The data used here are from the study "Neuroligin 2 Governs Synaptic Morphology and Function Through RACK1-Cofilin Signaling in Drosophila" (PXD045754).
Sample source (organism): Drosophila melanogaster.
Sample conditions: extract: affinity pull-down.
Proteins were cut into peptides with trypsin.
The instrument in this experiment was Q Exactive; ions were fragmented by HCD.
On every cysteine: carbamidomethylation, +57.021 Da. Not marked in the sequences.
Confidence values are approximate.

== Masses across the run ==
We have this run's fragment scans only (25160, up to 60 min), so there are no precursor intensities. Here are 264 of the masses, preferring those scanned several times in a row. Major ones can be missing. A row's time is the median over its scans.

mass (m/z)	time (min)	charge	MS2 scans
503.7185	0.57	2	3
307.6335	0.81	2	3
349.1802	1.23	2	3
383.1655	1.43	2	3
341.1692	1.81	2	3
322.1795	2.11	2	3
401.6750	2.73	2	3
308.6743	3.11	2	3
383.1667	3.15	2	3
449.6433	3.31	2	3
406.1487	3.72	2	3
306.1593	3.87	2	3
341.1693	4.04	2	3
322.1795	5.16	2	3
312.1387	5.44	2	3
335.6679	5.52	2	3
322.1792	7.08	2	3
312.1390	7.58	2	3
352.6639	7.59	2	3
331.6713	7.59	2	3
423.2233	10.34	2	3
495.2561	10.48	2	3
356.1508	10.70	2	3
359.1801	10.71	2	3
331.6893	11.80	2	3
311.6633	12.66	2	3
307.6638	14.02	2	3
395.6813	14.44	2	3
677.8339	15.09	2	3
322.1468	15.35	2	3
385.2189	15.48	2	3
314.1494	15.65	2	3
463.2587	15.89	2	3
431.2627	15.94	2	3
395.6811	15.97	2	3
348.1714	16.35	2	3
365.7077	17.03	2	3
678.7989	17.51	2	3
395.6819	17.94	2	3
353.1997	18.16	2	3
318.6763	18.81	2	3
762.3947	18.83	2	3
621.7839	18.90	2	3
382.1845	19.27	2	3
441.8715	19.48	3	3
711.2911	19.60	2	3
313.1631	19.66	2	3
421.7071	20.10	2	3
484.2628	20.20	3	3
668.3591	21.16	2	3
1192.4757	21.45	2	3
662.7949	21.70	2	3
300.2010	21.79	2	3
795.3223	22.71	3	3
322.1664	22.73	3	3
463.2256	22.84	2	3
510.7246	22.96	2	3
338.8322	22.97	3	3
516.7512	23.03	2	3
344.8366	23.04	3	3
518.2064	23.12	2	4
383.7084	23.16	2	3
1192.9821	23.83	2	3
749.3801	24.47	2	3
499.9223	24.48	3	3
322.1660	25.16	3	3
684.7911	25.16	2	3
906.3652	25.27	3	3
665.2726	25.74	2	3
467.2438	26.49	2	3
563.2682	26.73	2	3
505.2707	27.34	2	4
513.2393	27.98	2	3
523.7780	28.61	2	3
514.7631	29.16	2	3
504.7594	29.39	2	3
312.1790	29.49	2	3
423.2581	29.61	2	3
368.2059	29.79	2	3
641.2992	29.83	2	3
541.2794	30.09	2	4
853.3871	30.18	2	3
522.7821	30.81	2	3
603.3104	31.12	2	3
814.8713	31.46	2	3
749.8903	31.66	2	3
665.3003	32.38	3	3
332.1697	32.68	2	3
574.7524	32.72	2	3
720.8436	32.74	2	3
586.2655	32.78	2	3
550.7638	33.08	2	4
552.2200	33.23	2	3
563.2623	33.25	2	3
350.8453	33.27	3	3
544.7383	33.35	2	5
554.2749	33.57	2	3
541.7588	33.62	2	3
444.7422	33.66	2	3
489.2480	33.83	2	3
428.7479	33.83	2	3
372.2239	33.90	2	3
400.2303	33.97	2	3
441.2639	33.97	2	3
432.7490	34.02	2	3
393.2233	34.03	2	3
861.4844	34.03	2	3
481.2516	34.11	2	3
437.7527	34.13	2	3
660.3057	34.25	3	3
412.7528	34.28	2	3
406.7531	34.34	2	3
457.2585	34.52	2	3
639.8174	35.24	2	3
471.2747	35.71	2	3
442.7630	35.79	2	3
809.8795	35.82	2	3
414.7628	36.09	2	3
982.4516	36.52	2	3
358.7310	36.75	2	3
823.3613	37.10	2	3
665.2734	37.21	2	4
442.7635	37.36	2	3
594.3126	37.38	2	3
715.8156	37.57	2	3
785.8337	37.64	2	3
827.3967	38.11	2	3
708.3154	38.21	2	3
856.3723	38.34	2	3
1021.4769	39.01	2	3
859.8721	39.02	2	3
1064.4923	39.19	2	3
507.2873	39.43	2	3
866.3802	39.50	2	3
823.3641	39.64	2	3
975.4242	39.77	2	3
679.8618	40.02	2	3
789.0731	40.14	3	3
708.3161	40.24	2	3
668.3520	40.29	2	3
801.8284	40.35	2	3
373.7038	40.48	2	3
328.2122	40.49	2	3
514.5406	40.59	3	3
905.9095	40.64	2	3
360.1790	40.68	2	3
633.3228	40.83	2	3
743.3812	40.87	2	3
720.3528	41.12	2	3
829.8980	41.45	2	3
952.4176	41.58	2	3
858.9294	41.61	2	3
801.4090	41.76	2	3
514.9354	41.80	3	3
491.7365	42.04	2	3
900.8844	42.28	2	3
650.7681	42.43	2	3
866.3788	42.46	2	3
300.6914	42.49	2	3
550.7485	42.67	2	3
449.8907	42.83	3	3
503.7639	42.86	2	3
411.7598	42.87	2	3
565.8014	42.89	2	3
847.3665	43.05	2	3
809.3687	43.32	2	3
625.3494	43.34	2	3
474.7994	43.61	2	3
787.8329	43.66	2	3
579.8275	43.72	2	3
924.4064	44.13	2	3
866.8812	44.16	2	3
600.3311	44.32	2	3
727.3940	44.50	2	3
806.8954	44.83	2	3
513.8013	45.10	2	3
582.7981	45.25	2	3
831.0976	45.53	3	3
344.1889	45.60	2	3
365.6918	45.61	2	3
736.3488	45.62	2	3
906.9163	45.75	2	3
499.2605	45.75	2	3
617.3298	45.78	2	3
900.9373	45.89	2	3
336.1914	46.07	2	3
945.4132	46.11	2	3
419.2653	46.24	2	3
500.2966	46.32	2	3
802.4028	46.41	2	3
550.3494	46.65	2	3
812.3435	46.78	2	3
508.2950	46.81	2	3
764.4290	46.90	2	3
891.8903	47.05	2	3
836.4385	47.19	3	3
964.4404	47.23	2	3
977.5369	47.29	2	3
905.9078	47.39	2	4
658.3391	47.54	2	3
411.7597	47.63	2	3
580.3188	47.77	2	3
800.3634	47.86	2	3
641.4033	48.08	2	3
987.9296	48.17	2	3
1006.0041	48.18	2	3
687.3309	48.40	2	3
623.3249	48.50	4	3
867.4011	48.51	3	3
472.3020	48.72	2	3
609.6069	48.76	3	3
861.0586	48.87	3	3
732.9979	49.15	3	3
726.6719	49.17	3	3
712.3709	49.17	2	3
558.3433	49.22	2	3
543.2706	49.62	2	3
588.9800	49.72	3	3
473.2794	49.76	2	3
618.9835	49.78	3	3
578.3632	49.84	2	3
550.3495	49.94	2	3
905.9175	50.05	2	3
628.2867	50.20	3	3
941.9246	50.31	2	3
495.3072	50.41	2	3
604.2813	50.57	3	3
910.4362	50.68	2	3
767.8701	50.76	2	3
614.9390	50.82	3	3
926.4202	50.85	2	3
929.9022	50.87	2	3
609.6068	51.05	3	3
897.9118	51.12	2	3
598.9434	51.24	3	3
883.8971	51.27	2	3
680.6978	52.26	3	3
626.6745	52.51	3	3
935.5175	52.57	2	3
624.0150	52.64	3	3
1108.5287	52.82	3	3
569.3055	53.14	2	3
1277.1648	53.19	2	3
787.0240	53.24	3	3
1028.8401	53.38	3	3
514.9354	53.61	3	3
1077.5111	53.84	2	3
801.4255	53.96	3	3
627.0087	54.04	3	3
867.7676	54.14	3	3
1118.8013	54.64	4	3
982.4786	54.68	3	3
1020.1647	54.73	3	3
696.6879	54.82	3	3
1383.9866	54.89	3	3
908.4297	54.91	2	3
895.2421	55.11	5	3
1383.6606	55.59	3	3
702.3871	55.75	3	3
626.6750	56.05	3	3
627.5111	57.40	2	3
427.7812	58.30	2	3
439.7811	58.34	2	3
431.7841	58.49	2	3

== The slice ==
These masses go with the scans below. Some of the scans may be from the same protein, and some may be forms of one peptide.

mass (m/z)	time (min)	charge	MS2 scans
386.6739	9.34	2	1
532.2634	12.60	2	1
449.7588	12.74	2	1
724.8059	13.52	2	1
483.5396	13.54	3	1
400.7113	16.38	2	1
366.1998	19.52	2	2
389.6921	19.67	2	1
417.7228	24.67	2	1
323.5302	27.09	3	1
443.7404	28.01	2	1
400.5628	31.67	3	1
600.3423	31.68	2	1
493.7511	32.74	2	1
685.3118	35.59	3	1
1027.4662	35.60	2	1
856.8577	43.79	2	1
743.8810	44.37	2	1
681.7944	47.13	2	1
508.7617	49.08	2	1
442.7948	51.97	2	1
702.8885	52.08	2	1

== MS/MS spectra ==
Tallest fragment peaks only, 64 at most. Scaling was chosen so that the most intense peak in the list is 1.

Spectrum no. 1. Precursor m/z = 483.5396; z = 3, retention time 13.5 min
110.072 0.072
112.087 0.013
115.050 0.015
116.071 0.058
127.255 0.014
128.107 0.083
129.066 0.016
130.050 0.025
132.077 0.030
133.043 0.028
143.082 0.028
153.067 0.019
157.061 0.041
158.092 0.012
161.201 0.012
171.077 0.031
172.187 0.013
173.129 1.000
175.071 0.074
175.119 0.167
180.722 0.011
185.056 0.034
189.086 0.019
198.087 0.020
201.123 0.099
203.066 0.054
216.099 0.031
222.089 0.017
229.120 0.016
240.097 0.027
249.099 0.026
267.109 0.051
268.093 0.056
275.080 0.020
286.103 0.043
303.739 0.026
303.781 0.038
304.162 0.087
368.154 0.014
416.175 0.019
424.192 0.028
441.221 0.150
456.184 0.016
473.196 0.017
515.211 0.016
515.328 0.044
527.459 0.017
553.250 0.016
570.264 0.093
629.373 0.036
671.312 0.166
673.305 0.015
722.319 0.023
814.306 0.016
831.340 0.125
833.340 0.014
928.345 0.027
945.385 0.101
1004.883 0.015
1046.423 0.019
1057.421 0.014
Labelled peaks: 175.119 [y1 +R], 304.162 [y2 +E], 441.221 [y3 +H], 570.264 [y4 +E], 671.312 [y5 +T], 831.340 [y6 +C], 416.175 [y6++], 945.385 [y7 +N], 473.196 [y7++], 201.123 [b2 +SL], 158.092 [y1-NH3], 424.192 [y3-NH3], 515.211 [y8-NH3++], 173.129 [a2], 171.077 [internal ST-H2O], 175.071 [internal DS-CO], 185.056 [internal DS-H2O], 189.086 [internal ST], 198.087 [internal TN-H2O], 203.066 [internal DS], 216.099 [internal TN], 229.120 [internal LD], 249.099 [internal EH-H2O], 267.109 [internal EH], 275.080 [internal NC], 110.072 [H immonium], 112.087 [R-NH3 immonium], 133.043 [C(cam) immonium]
Potential peptides:
#1 SLDSTNCTEHER: firm, 99%

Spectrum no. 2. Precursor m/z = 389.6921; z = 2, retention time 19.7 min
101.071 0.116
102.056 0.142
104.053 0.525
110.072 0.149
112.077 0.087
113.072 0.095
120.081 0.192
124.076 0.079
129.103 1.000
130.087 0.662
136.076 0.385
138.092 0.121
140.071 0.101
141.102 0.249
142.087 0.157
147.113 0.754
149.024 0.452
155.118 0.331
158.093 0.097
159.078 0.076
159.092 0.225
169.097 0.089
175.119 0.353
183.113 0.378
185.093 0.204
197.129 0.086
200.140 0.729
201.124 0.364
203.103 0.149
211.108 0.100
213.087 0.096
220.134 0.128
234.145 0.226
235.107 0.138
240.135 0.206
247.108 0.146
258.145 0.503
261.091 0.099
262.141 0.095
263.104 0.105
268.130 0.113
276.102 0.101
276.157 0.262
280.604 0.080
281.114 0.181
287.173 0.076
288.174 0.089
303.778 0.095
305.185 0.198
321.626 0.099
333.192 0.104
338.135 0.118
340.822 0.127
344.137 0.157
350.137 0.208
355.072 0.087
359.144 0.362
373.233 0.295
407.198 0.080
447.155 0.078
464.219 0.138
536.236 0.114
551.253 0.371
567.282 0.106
Labelled peaks: 147.113 [y1 +K], 276.157 [y2 +E], 407.198 [y3 +M], 464.219 [y4 +G], 551.253 [y5 +S], 129.103 [y1-H2O], 130.087 [y1-NH3], 258.145 [y2-H2O], 211.108 [b2-NH3], 200.140 [a2], 287.173 [a3], 276.102 [internal SGM], 102.056 [E immonium], 104.053 [M immonium]
Potential peptides:
#1 NLSGMEK: firm, 99%

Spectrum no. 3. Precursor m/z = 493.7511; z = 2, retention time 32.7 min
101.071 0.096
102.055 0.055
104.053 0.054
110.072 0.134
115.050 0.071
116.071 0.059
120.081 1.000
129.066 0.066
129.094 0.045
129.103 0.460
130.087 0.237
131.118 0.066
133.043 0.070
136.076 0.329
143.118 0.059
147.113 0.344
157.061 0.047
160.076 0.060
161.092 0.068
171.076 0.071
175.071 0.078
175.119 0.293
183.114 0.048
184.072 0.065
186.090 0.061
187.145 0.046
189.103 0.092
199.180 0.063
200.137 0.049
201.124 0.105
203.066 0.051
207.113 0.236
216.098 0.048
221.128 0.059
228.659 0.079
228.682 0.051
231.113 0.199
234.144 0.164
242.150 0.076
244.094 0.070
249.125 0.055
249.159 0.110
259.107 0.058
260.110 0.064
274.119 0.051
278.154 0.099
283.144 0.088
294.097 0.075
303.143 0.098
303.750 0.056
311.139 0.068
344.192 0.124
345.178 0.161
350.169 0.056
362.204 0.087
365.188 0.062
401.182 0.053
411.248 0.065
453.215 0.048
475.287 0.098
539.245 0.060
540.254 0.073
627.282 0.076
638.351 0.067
Labelled peaks: 147.113 [y1 +K], 234.144 [y2 +S], 362.204 [y3 +Q], 475.287 [y4 +I], 638.351 [y5 +Y], 115.050 [b2 +GG], 129.103 [y1-H2O], 130.087 [y1-NH3], 344.192 [y3-H2O], 345.178 [y3-NH3], 184.072 [b3-H2O], 101.071 [Q immonium], 120.081 [F immonium], 136.076 [Y immonium]
Potential peptides:
#1 GGSFYIQSK: good, 95%

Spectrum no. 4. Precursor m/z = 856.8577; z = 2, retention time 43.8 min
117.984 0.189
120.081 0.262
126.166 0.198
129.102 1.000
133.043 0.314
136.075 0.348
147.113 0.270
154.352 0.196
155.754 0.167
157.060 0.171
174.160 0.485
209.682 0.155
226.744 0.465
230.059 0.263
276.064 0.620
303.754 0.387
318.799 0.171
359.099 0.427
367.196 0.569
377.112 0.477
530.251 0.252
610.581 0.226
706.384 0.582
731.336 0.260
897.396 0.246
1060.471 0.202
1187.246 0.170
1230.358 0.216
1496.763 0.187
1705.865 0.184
Labelled peaks: 147.113 [y1 +K], 367.196 [y3 +GY], 530.251 [y4 +Y], 731.336 [y6 +NS], 276.064 [b2 +CD], 377.112 [b3 +T], 129.102 [y1-H2O], 359.099 [b3-H2O], 133.043 [a1], 120.081 [F immonium], 136.075 [Y immonium]
Potential peptides:
#1 CDTEFDTINSYGYK: good, 90%

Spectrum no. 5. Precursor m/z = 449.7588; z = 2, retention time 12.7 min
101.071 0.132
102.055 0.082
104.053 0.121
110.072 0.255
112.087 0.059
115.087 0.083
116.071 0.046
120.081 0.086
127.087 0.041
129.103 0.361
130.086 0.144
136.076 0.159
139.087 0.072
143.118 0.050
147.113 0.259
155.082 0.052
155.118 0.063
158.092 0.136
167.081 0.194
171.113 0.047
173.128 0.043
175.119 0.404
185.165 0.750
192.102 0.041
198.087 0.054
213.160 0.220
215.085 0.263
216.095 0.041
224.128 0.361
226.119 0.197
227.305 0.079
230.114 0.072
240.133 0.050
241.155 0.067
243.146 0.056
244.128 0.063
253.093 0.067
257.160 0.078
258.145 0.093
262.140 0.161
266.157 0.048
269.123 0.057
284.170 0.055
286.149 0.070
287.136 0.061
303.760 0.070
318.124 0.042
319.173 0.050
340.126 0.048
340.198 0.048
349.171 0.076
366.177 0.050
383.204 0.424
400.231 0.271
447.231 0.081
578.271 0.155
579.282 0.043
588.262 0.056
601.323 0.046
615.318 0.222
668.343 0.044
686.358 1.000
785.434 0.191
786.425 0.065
Labelled peaks: 175.119 [y1 +R], 400.231 [y3 +PQ], 615.318 [y5 +SQ], 686.358 [y6 +A], 785.434 [y7 +V], 213.160 [b2 +IV], 158.092 [y1-NH3], 286.149 [y2-NH3], 383.204 [y3-NH3], 668.343 [y6-H2O], 185.165 [a2], 143.118 [internal VA-CO], 171.113 [internal VA], 226.119 [internal QP], 240.133 [internal VAS-H2O], 258.145 [internal VAS], 269.123 [internal ASQ-H2O], 287.136 [internal ASQ], 101.071 [Q immonium], 112.087 [R-NH3 immonium]
Potential peptides:
#1 IVASQPQR: good, 95%

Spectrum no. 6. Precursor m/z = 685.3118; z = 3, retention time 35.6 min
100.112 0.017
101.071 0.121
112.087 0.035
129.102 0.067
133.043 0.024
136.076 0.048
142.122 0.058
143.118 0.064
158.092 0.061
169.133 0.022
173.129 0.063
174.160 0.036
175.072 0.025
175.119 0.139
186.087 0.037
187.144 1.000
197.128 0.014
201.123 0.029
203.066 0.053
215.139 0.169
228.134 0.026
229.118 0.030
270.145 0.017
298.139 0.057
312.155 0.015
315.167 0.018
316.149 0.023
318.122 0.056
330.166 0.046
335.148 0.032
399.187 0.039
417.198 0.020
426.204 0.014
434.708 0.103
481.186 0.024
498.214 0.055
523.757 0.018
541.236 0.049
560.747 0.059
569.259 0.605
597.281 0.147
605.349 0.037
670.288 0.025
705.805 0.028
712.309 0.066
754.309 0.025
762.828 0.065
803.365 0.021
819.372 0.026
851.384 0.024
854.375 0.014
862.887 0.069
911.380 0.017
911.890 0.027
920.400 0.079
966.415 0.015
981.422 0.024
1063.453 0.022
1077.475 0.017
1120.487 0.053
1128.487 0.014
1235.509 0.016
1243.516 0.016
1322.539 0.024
Labelled peaks: 175.119 [y1 +R], 335.148 [y2 +C], 498.214 [y3 +Y], 597.281 [y4 +V], 712.309 [y5 +D], 434.708 [y6++ +R], 569.259 [y9++ +GPD], 670.288 [y11++ +SD], 705.805 [y12++ +A], 762.828 [y13++ +N], 819.372 [y14++ +I], 862.887 [y15++ +S], 920.400 [y16++ +D], 215.139 [b2 +TL], 330.166 [b3 +D], 417.198 [b4 +S], 158.092 [y1-NH3], 318.122 [y2-NH3], 481.186 [y3-NH3], 851.384 [y6-NH3], 966.415 [y7-NH3], 1063.453 [y8-NH3], 1120.487 [y9-NH3], 560.747 [y9-NH3++], 1235.509 [y10-NH3], 1322.539 [y11-NH3], 754.309 [y13-NH3++], 854.375 [y15-NH3++], 911.890 [y16-NH3++], 197.128 [b2-H2O], 312.155 [b3-H2O], 399.187 [b4-H2O], 187.144 [a2], 173.129 [internal SI-CO], 175.072 [internal DS-CO], 186.087 [internal NA], 201.123 [internal SI], 203.066 [internal DS], 228.134 [internal IN], 229.118 [internal LD], 298.139 [internal LDS-H2O], 315.167 [internal SIN], 316.149 [internal LDS], 112.087 [R-NH3 immonium], 133.043 [C(cam) immonium], 136.076 [Y immonium]
Potential peptides:
#1 TLDSINASDGPDRDVYCR: firm, 99%

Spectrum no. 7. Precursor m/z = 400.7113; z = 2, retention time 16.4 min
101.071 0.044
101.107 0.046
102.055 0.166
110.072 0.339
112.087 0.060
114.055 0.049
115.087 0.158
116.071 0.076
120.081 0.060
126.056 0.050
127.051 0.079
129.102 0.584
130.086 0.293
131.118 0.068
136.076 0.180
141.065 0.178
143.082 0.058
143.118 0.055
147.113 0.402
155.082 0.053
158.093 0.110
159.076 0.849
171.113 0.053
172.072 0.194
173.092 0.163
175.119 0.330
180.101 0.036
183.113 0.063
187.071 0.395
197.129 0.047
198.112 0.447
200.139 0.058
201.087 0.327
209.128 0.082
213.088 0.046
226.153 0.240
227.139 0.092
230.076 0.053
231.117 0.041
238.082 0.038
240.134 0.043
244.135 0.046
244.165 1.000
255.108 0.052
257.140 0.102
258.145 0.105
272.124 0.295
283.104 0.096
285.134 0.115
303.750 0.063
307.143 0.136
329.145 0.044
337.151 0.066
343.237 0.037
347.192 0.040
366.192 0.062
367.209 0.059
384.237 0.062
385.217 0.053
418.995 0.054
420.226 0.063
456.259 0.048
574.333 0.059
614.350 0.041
Labelled peaks: 147.113 [y1 +K], 244.165 [y2 +P], 343.237 [y3 +V], 614.350 [y6 +AEA], 187.071 [b2 +DA], 129.102 [y1-H2O], 130.086 [y1-NH3], 226.153 [y2-H2O], 227.139 [y2-NH3], 159.076 [a2], 272.124 [internal AAE], 101.107 [K immonium], 102.055 [E immonium]
Potential peptides:
#1 DAAEAVPK: good, 95%

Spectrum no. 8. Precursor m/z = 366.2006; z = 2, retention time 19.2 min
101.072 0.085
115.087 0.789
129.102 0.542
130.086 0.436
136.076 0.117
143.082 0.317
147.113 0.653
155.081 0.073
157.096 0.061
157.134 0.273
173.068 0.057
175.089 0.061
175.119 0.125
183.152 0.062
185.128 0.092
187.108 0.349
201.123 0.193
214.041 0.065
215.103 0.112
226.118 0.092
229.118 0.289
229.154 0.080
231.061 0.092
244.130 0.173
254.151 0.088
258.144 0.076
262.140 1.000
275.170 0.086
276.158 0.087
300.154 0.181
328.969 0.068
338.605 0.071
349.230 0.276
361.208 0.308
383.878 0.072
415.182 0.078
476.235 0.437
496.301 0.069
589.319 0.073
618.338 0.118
Labelled peaks: 147.113 [y1 +K], 262.140 [y2 +D], 361.208 [y3 +V], 476.235 [y4 +D], 589.319 [y5 +I], 143.082 [b2 +AA], 129.102 [y1-H2O], 130.086 [y1-NH3], 244.130 [y2-H2O], 115.087 [a2], 157.134 [internal AI-CO], 185.128 [internal AI], 187.108 [internal DV-CO], 201.123 [internal ID-CO], 215.103 [internal DV], 229.118 [internal ID], 300.154 [internal AID]
Potential peptides:
#1 AAIDVDK: firm, 98%

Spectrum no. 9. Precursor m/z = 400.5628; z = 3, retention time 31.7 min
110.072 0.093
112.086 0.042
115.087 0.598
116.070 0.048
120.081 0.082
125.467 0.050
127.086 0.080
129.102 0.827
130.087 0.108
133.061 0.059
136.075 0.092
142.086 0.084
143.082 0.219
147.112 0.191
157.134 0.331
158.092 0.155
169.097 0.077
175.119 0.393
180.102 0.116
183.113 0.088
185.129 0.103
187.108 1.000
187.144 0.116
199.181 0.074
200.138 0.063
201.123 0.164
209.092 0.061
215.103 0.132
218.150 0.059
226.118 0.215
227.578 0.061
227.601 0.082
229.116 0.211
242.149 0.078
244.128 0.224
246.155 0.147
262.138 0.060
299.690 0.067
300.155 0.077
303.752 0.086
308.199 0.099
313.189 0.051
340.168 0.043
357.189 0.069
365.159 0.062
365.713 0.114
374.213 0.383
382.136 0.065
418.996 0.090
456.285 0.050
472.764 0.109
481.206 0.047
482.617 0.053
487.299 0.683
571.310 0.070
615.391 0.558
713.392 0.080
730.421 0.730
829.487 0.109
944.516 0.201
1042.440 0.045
Against scan 8, this peptide measures about 468.28 Da heavier. Shared peaks include scan 8's b2. Moved by the same mass: scan 8's y1 to 615.391 (y5 here), y2 to 730.421 (y6 here), y3 to 829.487 (y7 here), y4 to 944.516 (y8 here).
Labelled peaks: 175.119 [y1 +R], 246.155 [y2 +A], 374.213 [y3 +Q], 487.299 [y4 +I], 615.391 [y5 +K], 308.199 [y5++], 730.421 [y6 +D], 365.713 [y6++], 829.487 [y7 +V], 944.516 [y8 +D], 472.764 [y8++], 143.082 [b2 +AA], 158.092 [y1-NH3], 299.690 [y5-NH3++], 115.087 [a2], 157.134 [internal AI-CO], 185.129 [internal AI], 187.108 [internal DV-CO], 201.123 [internal ID-CO], 215.103 [internal DV], 229.116 [internal ID], 242.149 [internal IQ], 244.128 [internal DK], 300.155 [internal AID], 313.189 [internal IQA], 456.285 [internal VDKI], 112.086 [R-NH3 immonium]
Potential peptides:
#1 AAIDVDKIQAR: firm, 99%

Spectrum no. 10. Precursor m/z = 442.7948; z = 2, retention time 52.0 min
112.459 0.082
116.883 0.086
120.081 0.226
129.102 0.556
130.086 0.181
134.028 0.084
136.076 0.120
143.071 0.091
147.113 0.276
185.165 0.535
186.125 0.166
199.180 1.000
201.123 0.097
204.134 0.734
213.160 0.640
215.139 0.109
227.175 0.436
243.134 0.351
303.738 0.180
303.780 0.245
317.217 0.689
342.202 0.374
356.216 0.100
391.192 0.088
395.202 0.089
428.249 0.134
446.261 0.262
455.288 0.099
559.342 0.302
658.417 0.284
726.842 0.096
Labelled peaks: 147.113 [y1 +K], 204.134 [y2 +G], 317.217 [y3 +L], 446.261 [y4 +E], 559.342 [y5 +L], 658.417 [y6 +V], 227.175 [b2 +IL], 129.102 [y1-H2O], 130.086 [y1-NH3], 186.125 [y2-H2O], 428.249 [y4-H2O], 199.180 [a2], 185.165 [internal LV-CO], 213.160 [internal LV], 215.139 [internal LE-CO], 243.134 [internal LE], 342.202 [internal VLE], 356.216 [internal LEL], 455.288 [internal LVLE]
Potential peptides:
#1 ILVLELGK: firm, 99%

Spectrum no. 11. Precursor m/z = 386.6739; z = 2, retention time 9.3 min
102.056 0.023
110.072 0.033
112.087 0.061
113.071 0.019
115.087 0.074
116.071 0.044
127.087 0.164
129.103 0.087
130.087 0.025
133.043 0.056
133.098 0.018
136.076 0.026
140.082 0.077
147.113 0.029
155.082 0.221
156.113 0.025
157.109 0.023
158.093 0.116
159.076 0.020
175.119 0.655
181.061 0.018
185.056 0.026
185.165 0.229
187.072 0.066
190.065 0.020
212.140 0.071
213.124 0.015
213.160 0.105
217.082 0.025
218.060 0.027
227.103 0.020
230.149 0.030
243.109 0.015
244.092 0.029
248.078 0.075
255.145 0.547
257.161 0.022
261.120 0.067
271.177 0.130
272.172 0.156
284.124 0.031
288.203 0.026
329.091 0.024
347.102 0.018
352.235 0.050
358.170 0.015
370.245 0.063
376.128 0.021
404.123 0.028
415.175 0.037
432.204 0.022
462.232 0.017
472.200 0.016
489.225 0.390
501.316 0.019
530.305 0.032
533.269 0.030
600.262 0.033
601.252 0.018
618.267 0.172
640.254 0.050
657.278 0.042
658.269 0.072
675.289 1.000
Labelled peaks: 175.119 [y1 +R], 272.172 [y2 +P], 432.204 [y3 +C], 489.225 [y4 +G], 618.267 [y5 +E], 675.289 [y6 +G], 155.082 [b2 +PG], 284.124 [b3 +E], 157.109 [y1-H2O], 158.093 [y1-NH3], 255.145 [y2-NH3], 415.175 [y3-NH3], 472.200 [y4-NH3], 600.262 [y5-H2O], 657.278 [y6-H2O], 127.087 [a2], 159.076 [internal GE-CO], 187.072 [internal GE], 190.065 [internal GC-CO], 218.060 [internal GC], 244.092 [internal GEG], 329.091 [internal EGC-H2O], 347.102 [internal EGC], 404.123 [internal GEGC], 102.056 [E immonium], 112.087 [R-NH3 immonium], 133.043 [C(cam) immonium]
Potential peptides:
#1 PGEGCPR: firm, 99%

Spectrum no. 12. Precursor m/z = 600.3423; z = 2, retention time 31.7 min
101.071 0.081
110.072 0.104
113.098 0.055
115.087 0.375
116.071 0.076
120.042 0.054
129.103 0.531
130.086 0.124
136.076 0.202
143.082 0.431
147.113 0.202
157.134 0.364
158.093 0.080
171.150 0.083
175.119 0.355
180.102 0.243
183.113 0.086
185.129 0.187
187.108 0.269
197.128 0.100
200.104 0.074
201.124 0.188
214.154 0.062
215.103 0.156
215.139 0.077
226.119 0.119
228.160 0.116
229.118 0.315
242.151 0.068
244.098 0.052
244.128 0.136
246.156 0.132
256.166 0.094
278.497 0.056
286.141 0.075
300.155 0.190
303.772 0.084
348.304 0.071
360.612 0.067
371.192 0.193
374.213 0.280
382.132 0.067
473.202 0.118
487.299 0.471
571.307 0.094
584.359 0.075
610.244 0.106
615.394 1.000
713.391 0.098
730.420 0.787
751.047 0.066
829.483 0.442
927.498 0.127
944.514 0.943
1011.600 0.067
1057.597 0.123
Same neutral mass as scan 9, in a different charge state and at about the same time. Shared peaks include that scan's y1, y2, y3, y4, y5, y6, y7 and y8.
Labelled peaks: 175.119 [y1 +R], 246.156 [y2 +A], 374.213 [y3 +Q], 487.299 [y4 +I], 615.394 [y5 +K], 730.420 [y6 +D], 829.483 [y7 +V], 944.514 [y8 +D], 1057.597 [y9 +I], 143.082 [b2 +AA], 256.166 [b3 +I], 371.192 [b4 +D], 158.093 [y1-NH3], 927.498 [y8-NH3], 115.087 [a2], 157.134 [internal AI-CO], 185.129 [internal AI], 187.108 [internal DV-CO], 200.104 [internal QA], 201.124 [internal ID-CO], 214.154 [internal IQ-CO], 215.103 [internal DV], 229.118 [internal ID], 242.151 [internal IQ], 244.128 [internal DK], 300.155 [internal AID], 101.071 [Q immonium]
Potential peptides:
#1 AAIDVDKIQAR: firm, 99%

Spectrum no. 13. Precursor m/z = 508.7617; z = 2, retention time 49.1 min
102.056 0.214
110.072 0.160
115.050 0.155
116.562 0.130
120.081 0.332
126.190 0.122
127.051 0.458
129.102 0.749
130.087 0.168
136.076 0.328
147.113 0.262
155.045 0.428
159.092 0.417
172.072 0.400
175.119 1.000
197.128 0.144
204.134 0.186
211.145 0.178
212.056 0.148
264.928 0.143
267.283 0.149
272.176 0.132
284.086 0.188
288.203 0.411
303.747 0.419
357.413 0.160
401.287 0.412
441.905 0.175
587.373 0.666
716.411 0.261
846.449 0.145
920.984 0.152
Labelled peaks: 175.119 [y1 +R], 288.203 [y2 +I], 401.287 [y3 +L], 587.373 [y4 +W], 716.411 [y5 +E], 172.072 [b2 +GN], 155.045 [b2-NH3], 284.086 [b3-NH3], 102.056 [E immonium], 159.092 [W immonium]
Potential peptides:
#1 GNEEWLIR: firm, 99%

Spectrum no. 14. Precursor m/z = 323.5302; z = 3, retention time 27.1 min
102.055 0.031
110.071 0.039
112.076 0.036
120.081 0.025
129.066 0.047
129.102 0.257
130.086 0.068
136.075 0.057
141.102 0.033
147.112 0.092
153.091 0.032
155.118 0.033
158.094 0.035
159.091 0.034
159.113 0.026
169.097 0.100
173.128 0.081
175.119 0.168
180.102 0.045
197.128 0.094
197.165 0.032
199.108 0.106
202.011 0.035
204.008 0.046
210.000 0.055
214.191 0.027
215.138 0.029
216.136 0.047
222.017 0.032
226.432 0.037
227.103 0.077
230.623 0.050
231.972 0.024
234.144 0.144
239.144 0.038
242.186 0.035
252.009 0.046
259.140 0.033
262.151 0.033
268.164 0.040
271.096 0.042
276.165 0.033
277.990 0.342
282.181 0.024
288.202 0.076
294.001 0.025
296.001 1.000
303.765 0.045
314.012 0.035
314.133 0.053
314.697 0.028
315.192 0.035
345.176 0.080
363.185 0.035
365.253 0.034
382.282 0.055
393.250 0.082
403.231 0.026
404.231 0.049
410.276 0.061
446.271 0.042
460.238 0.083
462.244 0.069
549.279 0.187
Labelled peaks: 147.112 [y1 +K], 234.144 [y2 +S], 363.185 [y3 +E], 460.238 [y4 +P], 230.623 [y4++], 242.186 [b2 +KL], 410.276 [b4 +PA], 129.102 [y1-H2O], 130.086 [y1-NH3], 216.136 [y2-H2O], 345.176 [y3-H2O], 393.250 [b4-NH3], 197.128 [b4-NH3++], 214.191 [a2], 382.282 [a4], 102.055 [E immonium]
Potential peptides:
#1 KLPAVPESK: firm, 99%

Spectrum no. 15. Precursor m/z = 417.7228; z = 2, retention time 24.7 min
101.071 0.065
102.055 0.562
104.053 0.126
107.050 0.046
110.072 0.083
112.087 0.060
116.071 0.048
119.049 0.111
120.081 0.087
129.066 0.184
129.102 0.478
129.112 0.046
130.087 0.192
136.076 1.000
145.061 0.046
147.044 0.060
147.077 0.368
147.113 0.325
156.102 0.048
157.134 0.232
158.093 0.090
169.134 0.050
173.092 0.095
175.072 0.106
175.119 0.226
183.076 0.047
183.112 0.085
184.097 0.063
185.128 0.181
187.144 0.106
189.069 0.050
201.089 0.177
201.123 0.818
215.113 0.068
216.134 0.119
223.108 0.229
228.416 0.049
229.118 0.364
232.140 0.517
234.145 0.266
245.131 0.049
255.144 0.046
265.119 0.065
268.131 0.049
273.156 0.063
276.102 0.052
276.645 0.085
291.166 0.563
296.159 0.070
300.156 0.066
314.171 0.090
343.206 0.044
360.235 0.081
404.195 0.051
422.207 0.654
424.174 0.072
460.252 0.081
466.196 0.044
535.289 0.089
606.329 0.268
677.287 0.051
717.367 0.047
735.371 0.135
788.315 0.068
Labelled peaks: 147.113 [y1 +K], 234.145 [y2 +S], 291.166 [y3 +G], 422.207 [y4 +M], 535.289 [y5 +I], 606.329 [y6 +A], 735.371 [y7 +E], 229.118 [b2 +VE], 300.156 [b3 +A], 129.102 [y1-H2O], 130.087 [y1-NH3], 216.134 [y2-H2O], 273.156 [y3-H2O], 404.195 [y4-H2O], 201.123 [a2], 276.102 [internal MGS], 296.159 [internal EAI-H2O], 314.171 [internal EAI], 102.055 [E immonium], 104.053 [M immonium]
Potential peptides:
#1 VEAIMGSK: firm, 99%

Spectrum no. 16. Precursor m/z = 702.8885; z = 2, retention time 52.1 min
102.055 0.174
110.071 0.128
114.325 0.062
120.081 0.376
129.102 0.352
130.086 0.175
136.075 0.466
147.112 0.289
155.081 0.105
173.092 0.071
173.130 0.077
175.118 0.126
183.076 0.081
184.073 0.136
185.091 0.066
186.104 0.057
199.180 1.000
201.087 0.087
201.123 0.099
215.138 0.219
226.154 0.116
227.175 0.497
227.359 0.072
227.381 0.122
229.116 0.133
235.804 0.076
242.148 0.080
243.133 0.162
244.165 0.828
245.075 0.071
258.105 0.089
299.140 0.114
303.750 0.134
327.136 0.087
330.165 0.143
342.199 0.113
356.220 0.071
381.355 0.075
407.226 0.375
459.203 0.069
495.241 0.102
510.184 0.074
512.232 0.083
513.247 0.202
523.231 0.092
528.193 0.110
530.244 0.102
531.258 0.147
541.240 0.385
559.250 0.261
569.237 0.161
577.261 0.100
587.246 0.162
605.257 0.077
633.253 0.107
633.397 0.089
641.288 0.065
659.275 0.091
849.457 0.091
Labelled peaks: 147.112 [y1 +K], 244.165 [y2 +P], 407.226 [y3 +Y], 633.397 [y5 +LL], 849.457 [y7 +TD], 227.175 [b2 +LL], 356.220 [b3 +E], 129.102 [y1-H2O], 130.086 [y1-NH3], 226.154 [y2-H2O], 199.180 [a2], 330.165 [internal TDL], 342.199 [internal DLL], 459.203 [internal ETDL], 102.055 [E immonium], 136.075 [Y immonium]
Potential peptides:
#1 LLEAETDLLYPK: fair, 80%
#2 none of these: speculative, 20%

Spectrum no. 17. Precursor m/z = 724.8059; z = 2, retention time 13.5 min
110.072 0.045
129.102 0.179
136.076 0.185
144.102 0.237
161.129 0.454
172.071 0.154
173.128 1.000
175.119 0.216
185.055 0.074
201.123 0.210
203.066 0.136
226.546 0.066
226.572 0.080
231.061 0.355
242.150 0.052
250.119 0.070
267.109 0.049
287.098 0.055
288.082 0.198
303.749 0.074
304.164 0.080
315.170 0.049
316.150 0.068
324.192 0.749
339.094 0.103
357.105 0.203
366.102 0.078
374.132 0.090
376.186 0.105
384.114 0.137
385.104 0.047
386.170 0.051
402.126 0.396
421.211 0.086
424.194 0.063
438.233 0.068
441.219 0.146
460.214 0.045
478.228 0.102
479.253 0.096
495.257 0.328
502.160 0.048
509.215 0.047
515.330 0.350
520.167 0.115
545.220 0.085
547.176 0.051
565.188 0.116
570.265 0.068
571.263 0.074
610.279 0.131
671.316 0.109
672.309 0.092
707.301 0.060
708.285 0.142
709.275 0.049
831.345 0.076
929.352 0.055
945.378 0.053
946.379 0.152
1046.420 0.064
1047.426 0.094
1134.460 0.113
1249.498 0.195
Same neutral mass as scan 1, at another charge and at about the same time. The peaks in common include scan 1's b2, y1, y2, y3, y4, y5, y6 and y7.
Labelled peaks: 175.119 [y1 +R], 304.164 [y2 +E], 441.219 [y3 +H], 570.265 [y4 +E], 671.316 [y5 +T], 831.345 [y6 +C], 945.378 [y7 +N], 1046.420 [y8 +T], 201.123 [b2 +SL], 316.150 [b3 +D], 424.194 [y3-NH3], 173.128 [a2], 110.072 [H immonium]
Potential peptides:
#1 SLDSTNCTEHER: firm, 99%

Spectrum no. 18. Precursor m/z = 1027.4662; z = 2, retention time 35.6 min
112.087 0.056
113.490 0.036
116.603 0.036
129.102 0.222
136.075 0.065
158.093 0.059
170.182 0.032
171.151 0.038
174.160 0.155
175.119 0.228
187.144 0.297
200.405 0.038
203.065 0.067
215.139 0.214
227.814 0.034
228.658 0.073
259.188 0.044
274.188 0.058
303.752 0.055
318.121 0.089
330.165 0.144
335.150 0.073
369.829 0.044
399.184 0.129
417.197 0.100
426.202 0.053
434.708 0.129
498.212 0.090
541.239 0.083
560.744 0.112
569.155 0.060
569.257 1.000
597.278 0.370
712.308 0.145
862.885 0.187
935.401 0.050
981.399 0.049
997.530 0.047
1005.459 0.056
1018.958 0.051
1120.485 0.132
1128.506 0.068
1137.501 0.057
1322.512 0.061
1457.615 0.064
Same neutral mass as scan 6, in a different charge state and at about the same time. The peaks in common include scan 6's b4, y1, y2, y3, y4, y5, y9++ and y15++.
Labelled peaks: 175.119 [y1 +R], 335.150 [y2 +C], 498.212 [y3 +Y], 597.278 [y4 +V], 712.308 [y5 +D], 1137.501 [y9], 569.257 [y9++], 862.885 [y15++], 215.139 [b2 +TL], 330.165 [b3 +D], 417.197 [b4 +S], 158.093 [y1-NH3], 318.121 [y2-NH3], 1120.485 [y9-NH3], 560.744 [y9-NH3++], 399.184 [b4-H2O], 187.144 [a2], 1018.958 [parent-NH3++], 203.065 [internal DS], 112.087 [R-NH3 immonium], 136.075 [Y immonium]
Potential peptides:
#1 TLDSINASDGPDRDVYCR: firm, 99%

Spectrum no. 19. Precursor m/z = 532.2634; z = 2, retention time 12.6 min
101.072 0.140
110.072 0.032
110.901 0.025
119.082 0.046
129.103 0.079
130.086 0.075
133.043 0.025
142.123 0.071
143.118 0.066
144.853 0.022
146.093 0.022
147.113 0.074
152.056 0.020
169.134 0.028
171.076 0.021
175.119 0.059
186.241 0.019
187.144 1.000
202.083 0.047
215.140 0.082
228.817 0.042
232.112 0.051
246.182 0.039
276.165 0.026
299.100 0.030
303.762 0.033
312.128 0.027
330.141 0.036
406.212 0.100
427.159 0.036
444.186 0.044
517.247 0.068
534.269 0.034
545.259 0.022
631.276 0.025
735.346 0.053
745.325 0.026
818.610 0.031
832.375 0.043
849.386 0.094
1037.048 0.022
Labelled peaks: 147.113 [y1 +K], 246.182 [y2 +V], 406.212 [y3 +C], 534.269 [y4 +Q], 735.346 [y6 +SN], 849.386 [y7 +N], 215.140 [b2 +TI], 129.103 [y1-H2O], 130.086 [y1-NH3], 517.247 [y4-NH3], 187.144 [a2], 202.083 [internal NS], 312.128 [internal SNQ-H2O], 330.141 [internal SNQ], 444.186 [internal NSNQ], 101.072 [Q immonium], 133.043 [C(cam) immonium]
Potential peptides:
#1 TINSNQCVK: firm, 99%

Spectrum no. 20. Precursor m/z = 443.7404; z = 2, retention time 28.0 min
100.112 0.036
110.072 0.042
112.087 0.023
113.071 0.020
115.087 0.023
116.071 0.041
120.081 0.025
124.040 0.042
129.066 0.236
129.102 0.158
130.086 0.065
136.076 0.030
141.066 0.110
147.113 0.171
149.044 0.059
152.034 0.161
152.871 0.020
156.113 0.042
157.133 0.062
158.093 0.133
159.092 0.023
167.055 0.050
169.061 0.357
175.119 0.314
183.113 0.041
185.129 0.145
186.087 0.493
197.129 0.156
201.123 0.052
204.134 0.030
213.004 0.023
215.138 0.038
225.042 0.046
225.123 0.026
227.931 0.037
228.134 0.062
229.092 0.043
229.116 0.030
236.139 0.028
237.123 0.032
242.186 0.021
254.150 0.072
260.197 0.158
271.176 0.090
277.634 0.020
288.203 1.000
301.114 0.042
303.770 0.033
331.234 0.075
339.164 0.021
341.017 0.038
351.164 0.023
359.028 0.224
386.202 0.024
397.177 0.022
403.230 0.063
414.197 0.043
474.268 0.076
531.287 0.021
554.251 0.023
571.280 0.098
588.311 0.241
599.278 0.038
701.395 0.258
Labelled peaks: 175.119 [y1 +R], 288.203 [y2 +I], 701.395 [y6], 186.087 [b2 +QG], 599.278 [b6], 271.176 [y2-NH3], 169.061 [b2-NH3], 158.093 [a2], 571.280 [a6], 228.134 [internal QV], 414.197 [internal GEQV], 112.087 [R-NH3 immonium]
Potential peptides:
#1 QGEQVGIR: speculative, 30%
#2 GQLDGIQR: speculative, 25%
#3 none of these: tentative, 45%

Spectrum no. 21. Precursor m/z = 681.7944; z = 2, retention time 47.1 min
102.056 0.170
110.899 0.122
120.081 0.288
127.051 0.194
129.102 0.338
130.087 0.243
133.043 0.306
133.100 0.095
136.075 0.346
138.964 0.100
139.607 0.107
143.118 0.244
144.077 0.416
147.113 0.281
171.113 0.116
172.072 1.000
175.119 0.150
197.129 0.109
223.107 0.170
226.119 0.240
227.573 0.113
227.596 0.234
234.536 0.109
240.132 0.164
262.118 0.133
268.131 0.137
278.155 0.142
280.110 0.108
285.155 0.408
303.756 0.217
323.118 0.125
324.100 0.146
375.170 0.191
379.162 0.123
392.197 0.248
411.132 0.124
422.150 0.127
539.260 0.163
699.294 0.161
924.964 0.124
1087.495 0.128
Labelled peaks: 147.113 [y1 +K], 278.155 [y2 +M], 392.197 [y3 +N], 539.260 [y4 +F], 699.294 [y5 +C], 172.072 [b2 +NG], 285.155 [b3 +L], 129.102 [y1-H2O], 130.087 [y1-NH3], 375.170 [y3-NH3], 268.131 [b3-NH3], 144.077 [a2], 143.118 [internal GL-CO], 171.113 [internal GL], 262.118 [internal FN], 324.100 [internal YC], 411.132 [internal SYC], 422.150 [internal CFN], 102.056 [E immonium], 120.081 [F immonium], 133.043 [C(cam) immonium], 136.075 [Y immonium]
Potential peptides:
#1 NGLESYCFNMK: firm, 99%

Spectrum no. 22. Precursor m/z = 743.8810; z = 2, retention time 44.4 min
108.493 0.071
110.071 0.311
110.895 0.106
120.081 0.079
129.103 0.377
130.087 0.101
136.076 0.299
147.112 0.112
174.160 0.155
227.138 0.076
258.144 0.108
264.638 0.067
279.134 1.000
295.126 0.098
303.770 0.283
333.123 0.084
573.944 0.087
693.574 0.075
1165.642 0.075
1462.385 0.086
Labelled peaks: no ion series assigned
Potential peptides: not identified

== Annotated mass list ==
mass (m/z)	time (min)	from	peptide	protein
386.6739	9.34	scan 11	PGEGCPR	Mlp84B
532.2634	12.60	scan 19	TINSNQCVK	RpL9
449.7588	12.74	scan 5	IVASQPQR	a variant or close relative of Snap25
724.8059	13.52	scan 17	SLDSTNCTEHER	Mlp84B
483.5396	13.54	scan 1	SLDSTNCTEHER	Mlp84B
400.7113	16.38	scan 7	DAAEAVPK	hts
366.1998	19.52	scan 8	AAIDVDK	Mlp84B
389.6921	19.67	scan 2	NLSGMEK	Snap25
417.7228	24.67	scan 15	VEAIMGSK	hts
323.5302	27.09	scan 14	KLPAVPESK	RpL7
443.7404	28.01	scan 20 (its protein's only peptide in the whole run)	QGEQVGIR (only a guess)	Mcr, if the peptide is right (rests on one peptide)
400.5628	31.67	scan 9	AAIDVDKIQAR	Mlp84B
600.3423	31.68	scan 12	AAIDVDKIQAR	Mlp84B
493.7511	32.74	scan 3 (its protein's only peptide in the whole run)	GGSFYIQSK	blp (rests on one peptide)
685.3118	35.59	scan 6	TLDSINASDGPDRDVYCR	Mlp84B
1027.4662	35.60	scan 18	TLDSINASDGPDRDVYCR	Mlp84B
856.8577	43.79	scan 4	CDTEFDTINSYGYK	LD41874p (Q9VIW5)
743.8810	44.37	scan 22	no label	-
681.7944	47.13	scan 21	NGLESYCFNMK	Hsc70-4
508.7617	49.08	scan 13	GNEEWLIR	LD41874p (Q9VIW5)
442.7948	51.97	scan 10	ILVLELGK	LD41874p (Q9VIW5)
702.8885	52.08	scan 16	LLEAETDLLYPK (uncertain)	LD41874p (Q9VIW5), if the peptide is right

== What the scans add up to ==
- Scans 1, 6, 8, 9, 11, 12, 17 and 18: 5 peptides of Muscle LIM protein Mlp84B (Mlp84B, Q24400). These scans cover residues 45-56, 207-224 and 255-272 of its 495 residues.
- Scans 2 and 5: 2 peptides of Synaptosomal-associated protein 25 (Snap25, P36975) or of its close relatives.
- Scans 4, 10 and 13: 3 peptides of LD41874p (Dmel\CG10237, Q9VIW5). These scans cover residues 89-96, 156-163 and 309-322 of its 324 residues. Scan 16 may belong here too.
- Scans 7 and 15: 2 peptides of Protein hu-li tai shao (hts, Q02645). These scans cover residues 43-50 and 354-361 of its 1156 residues.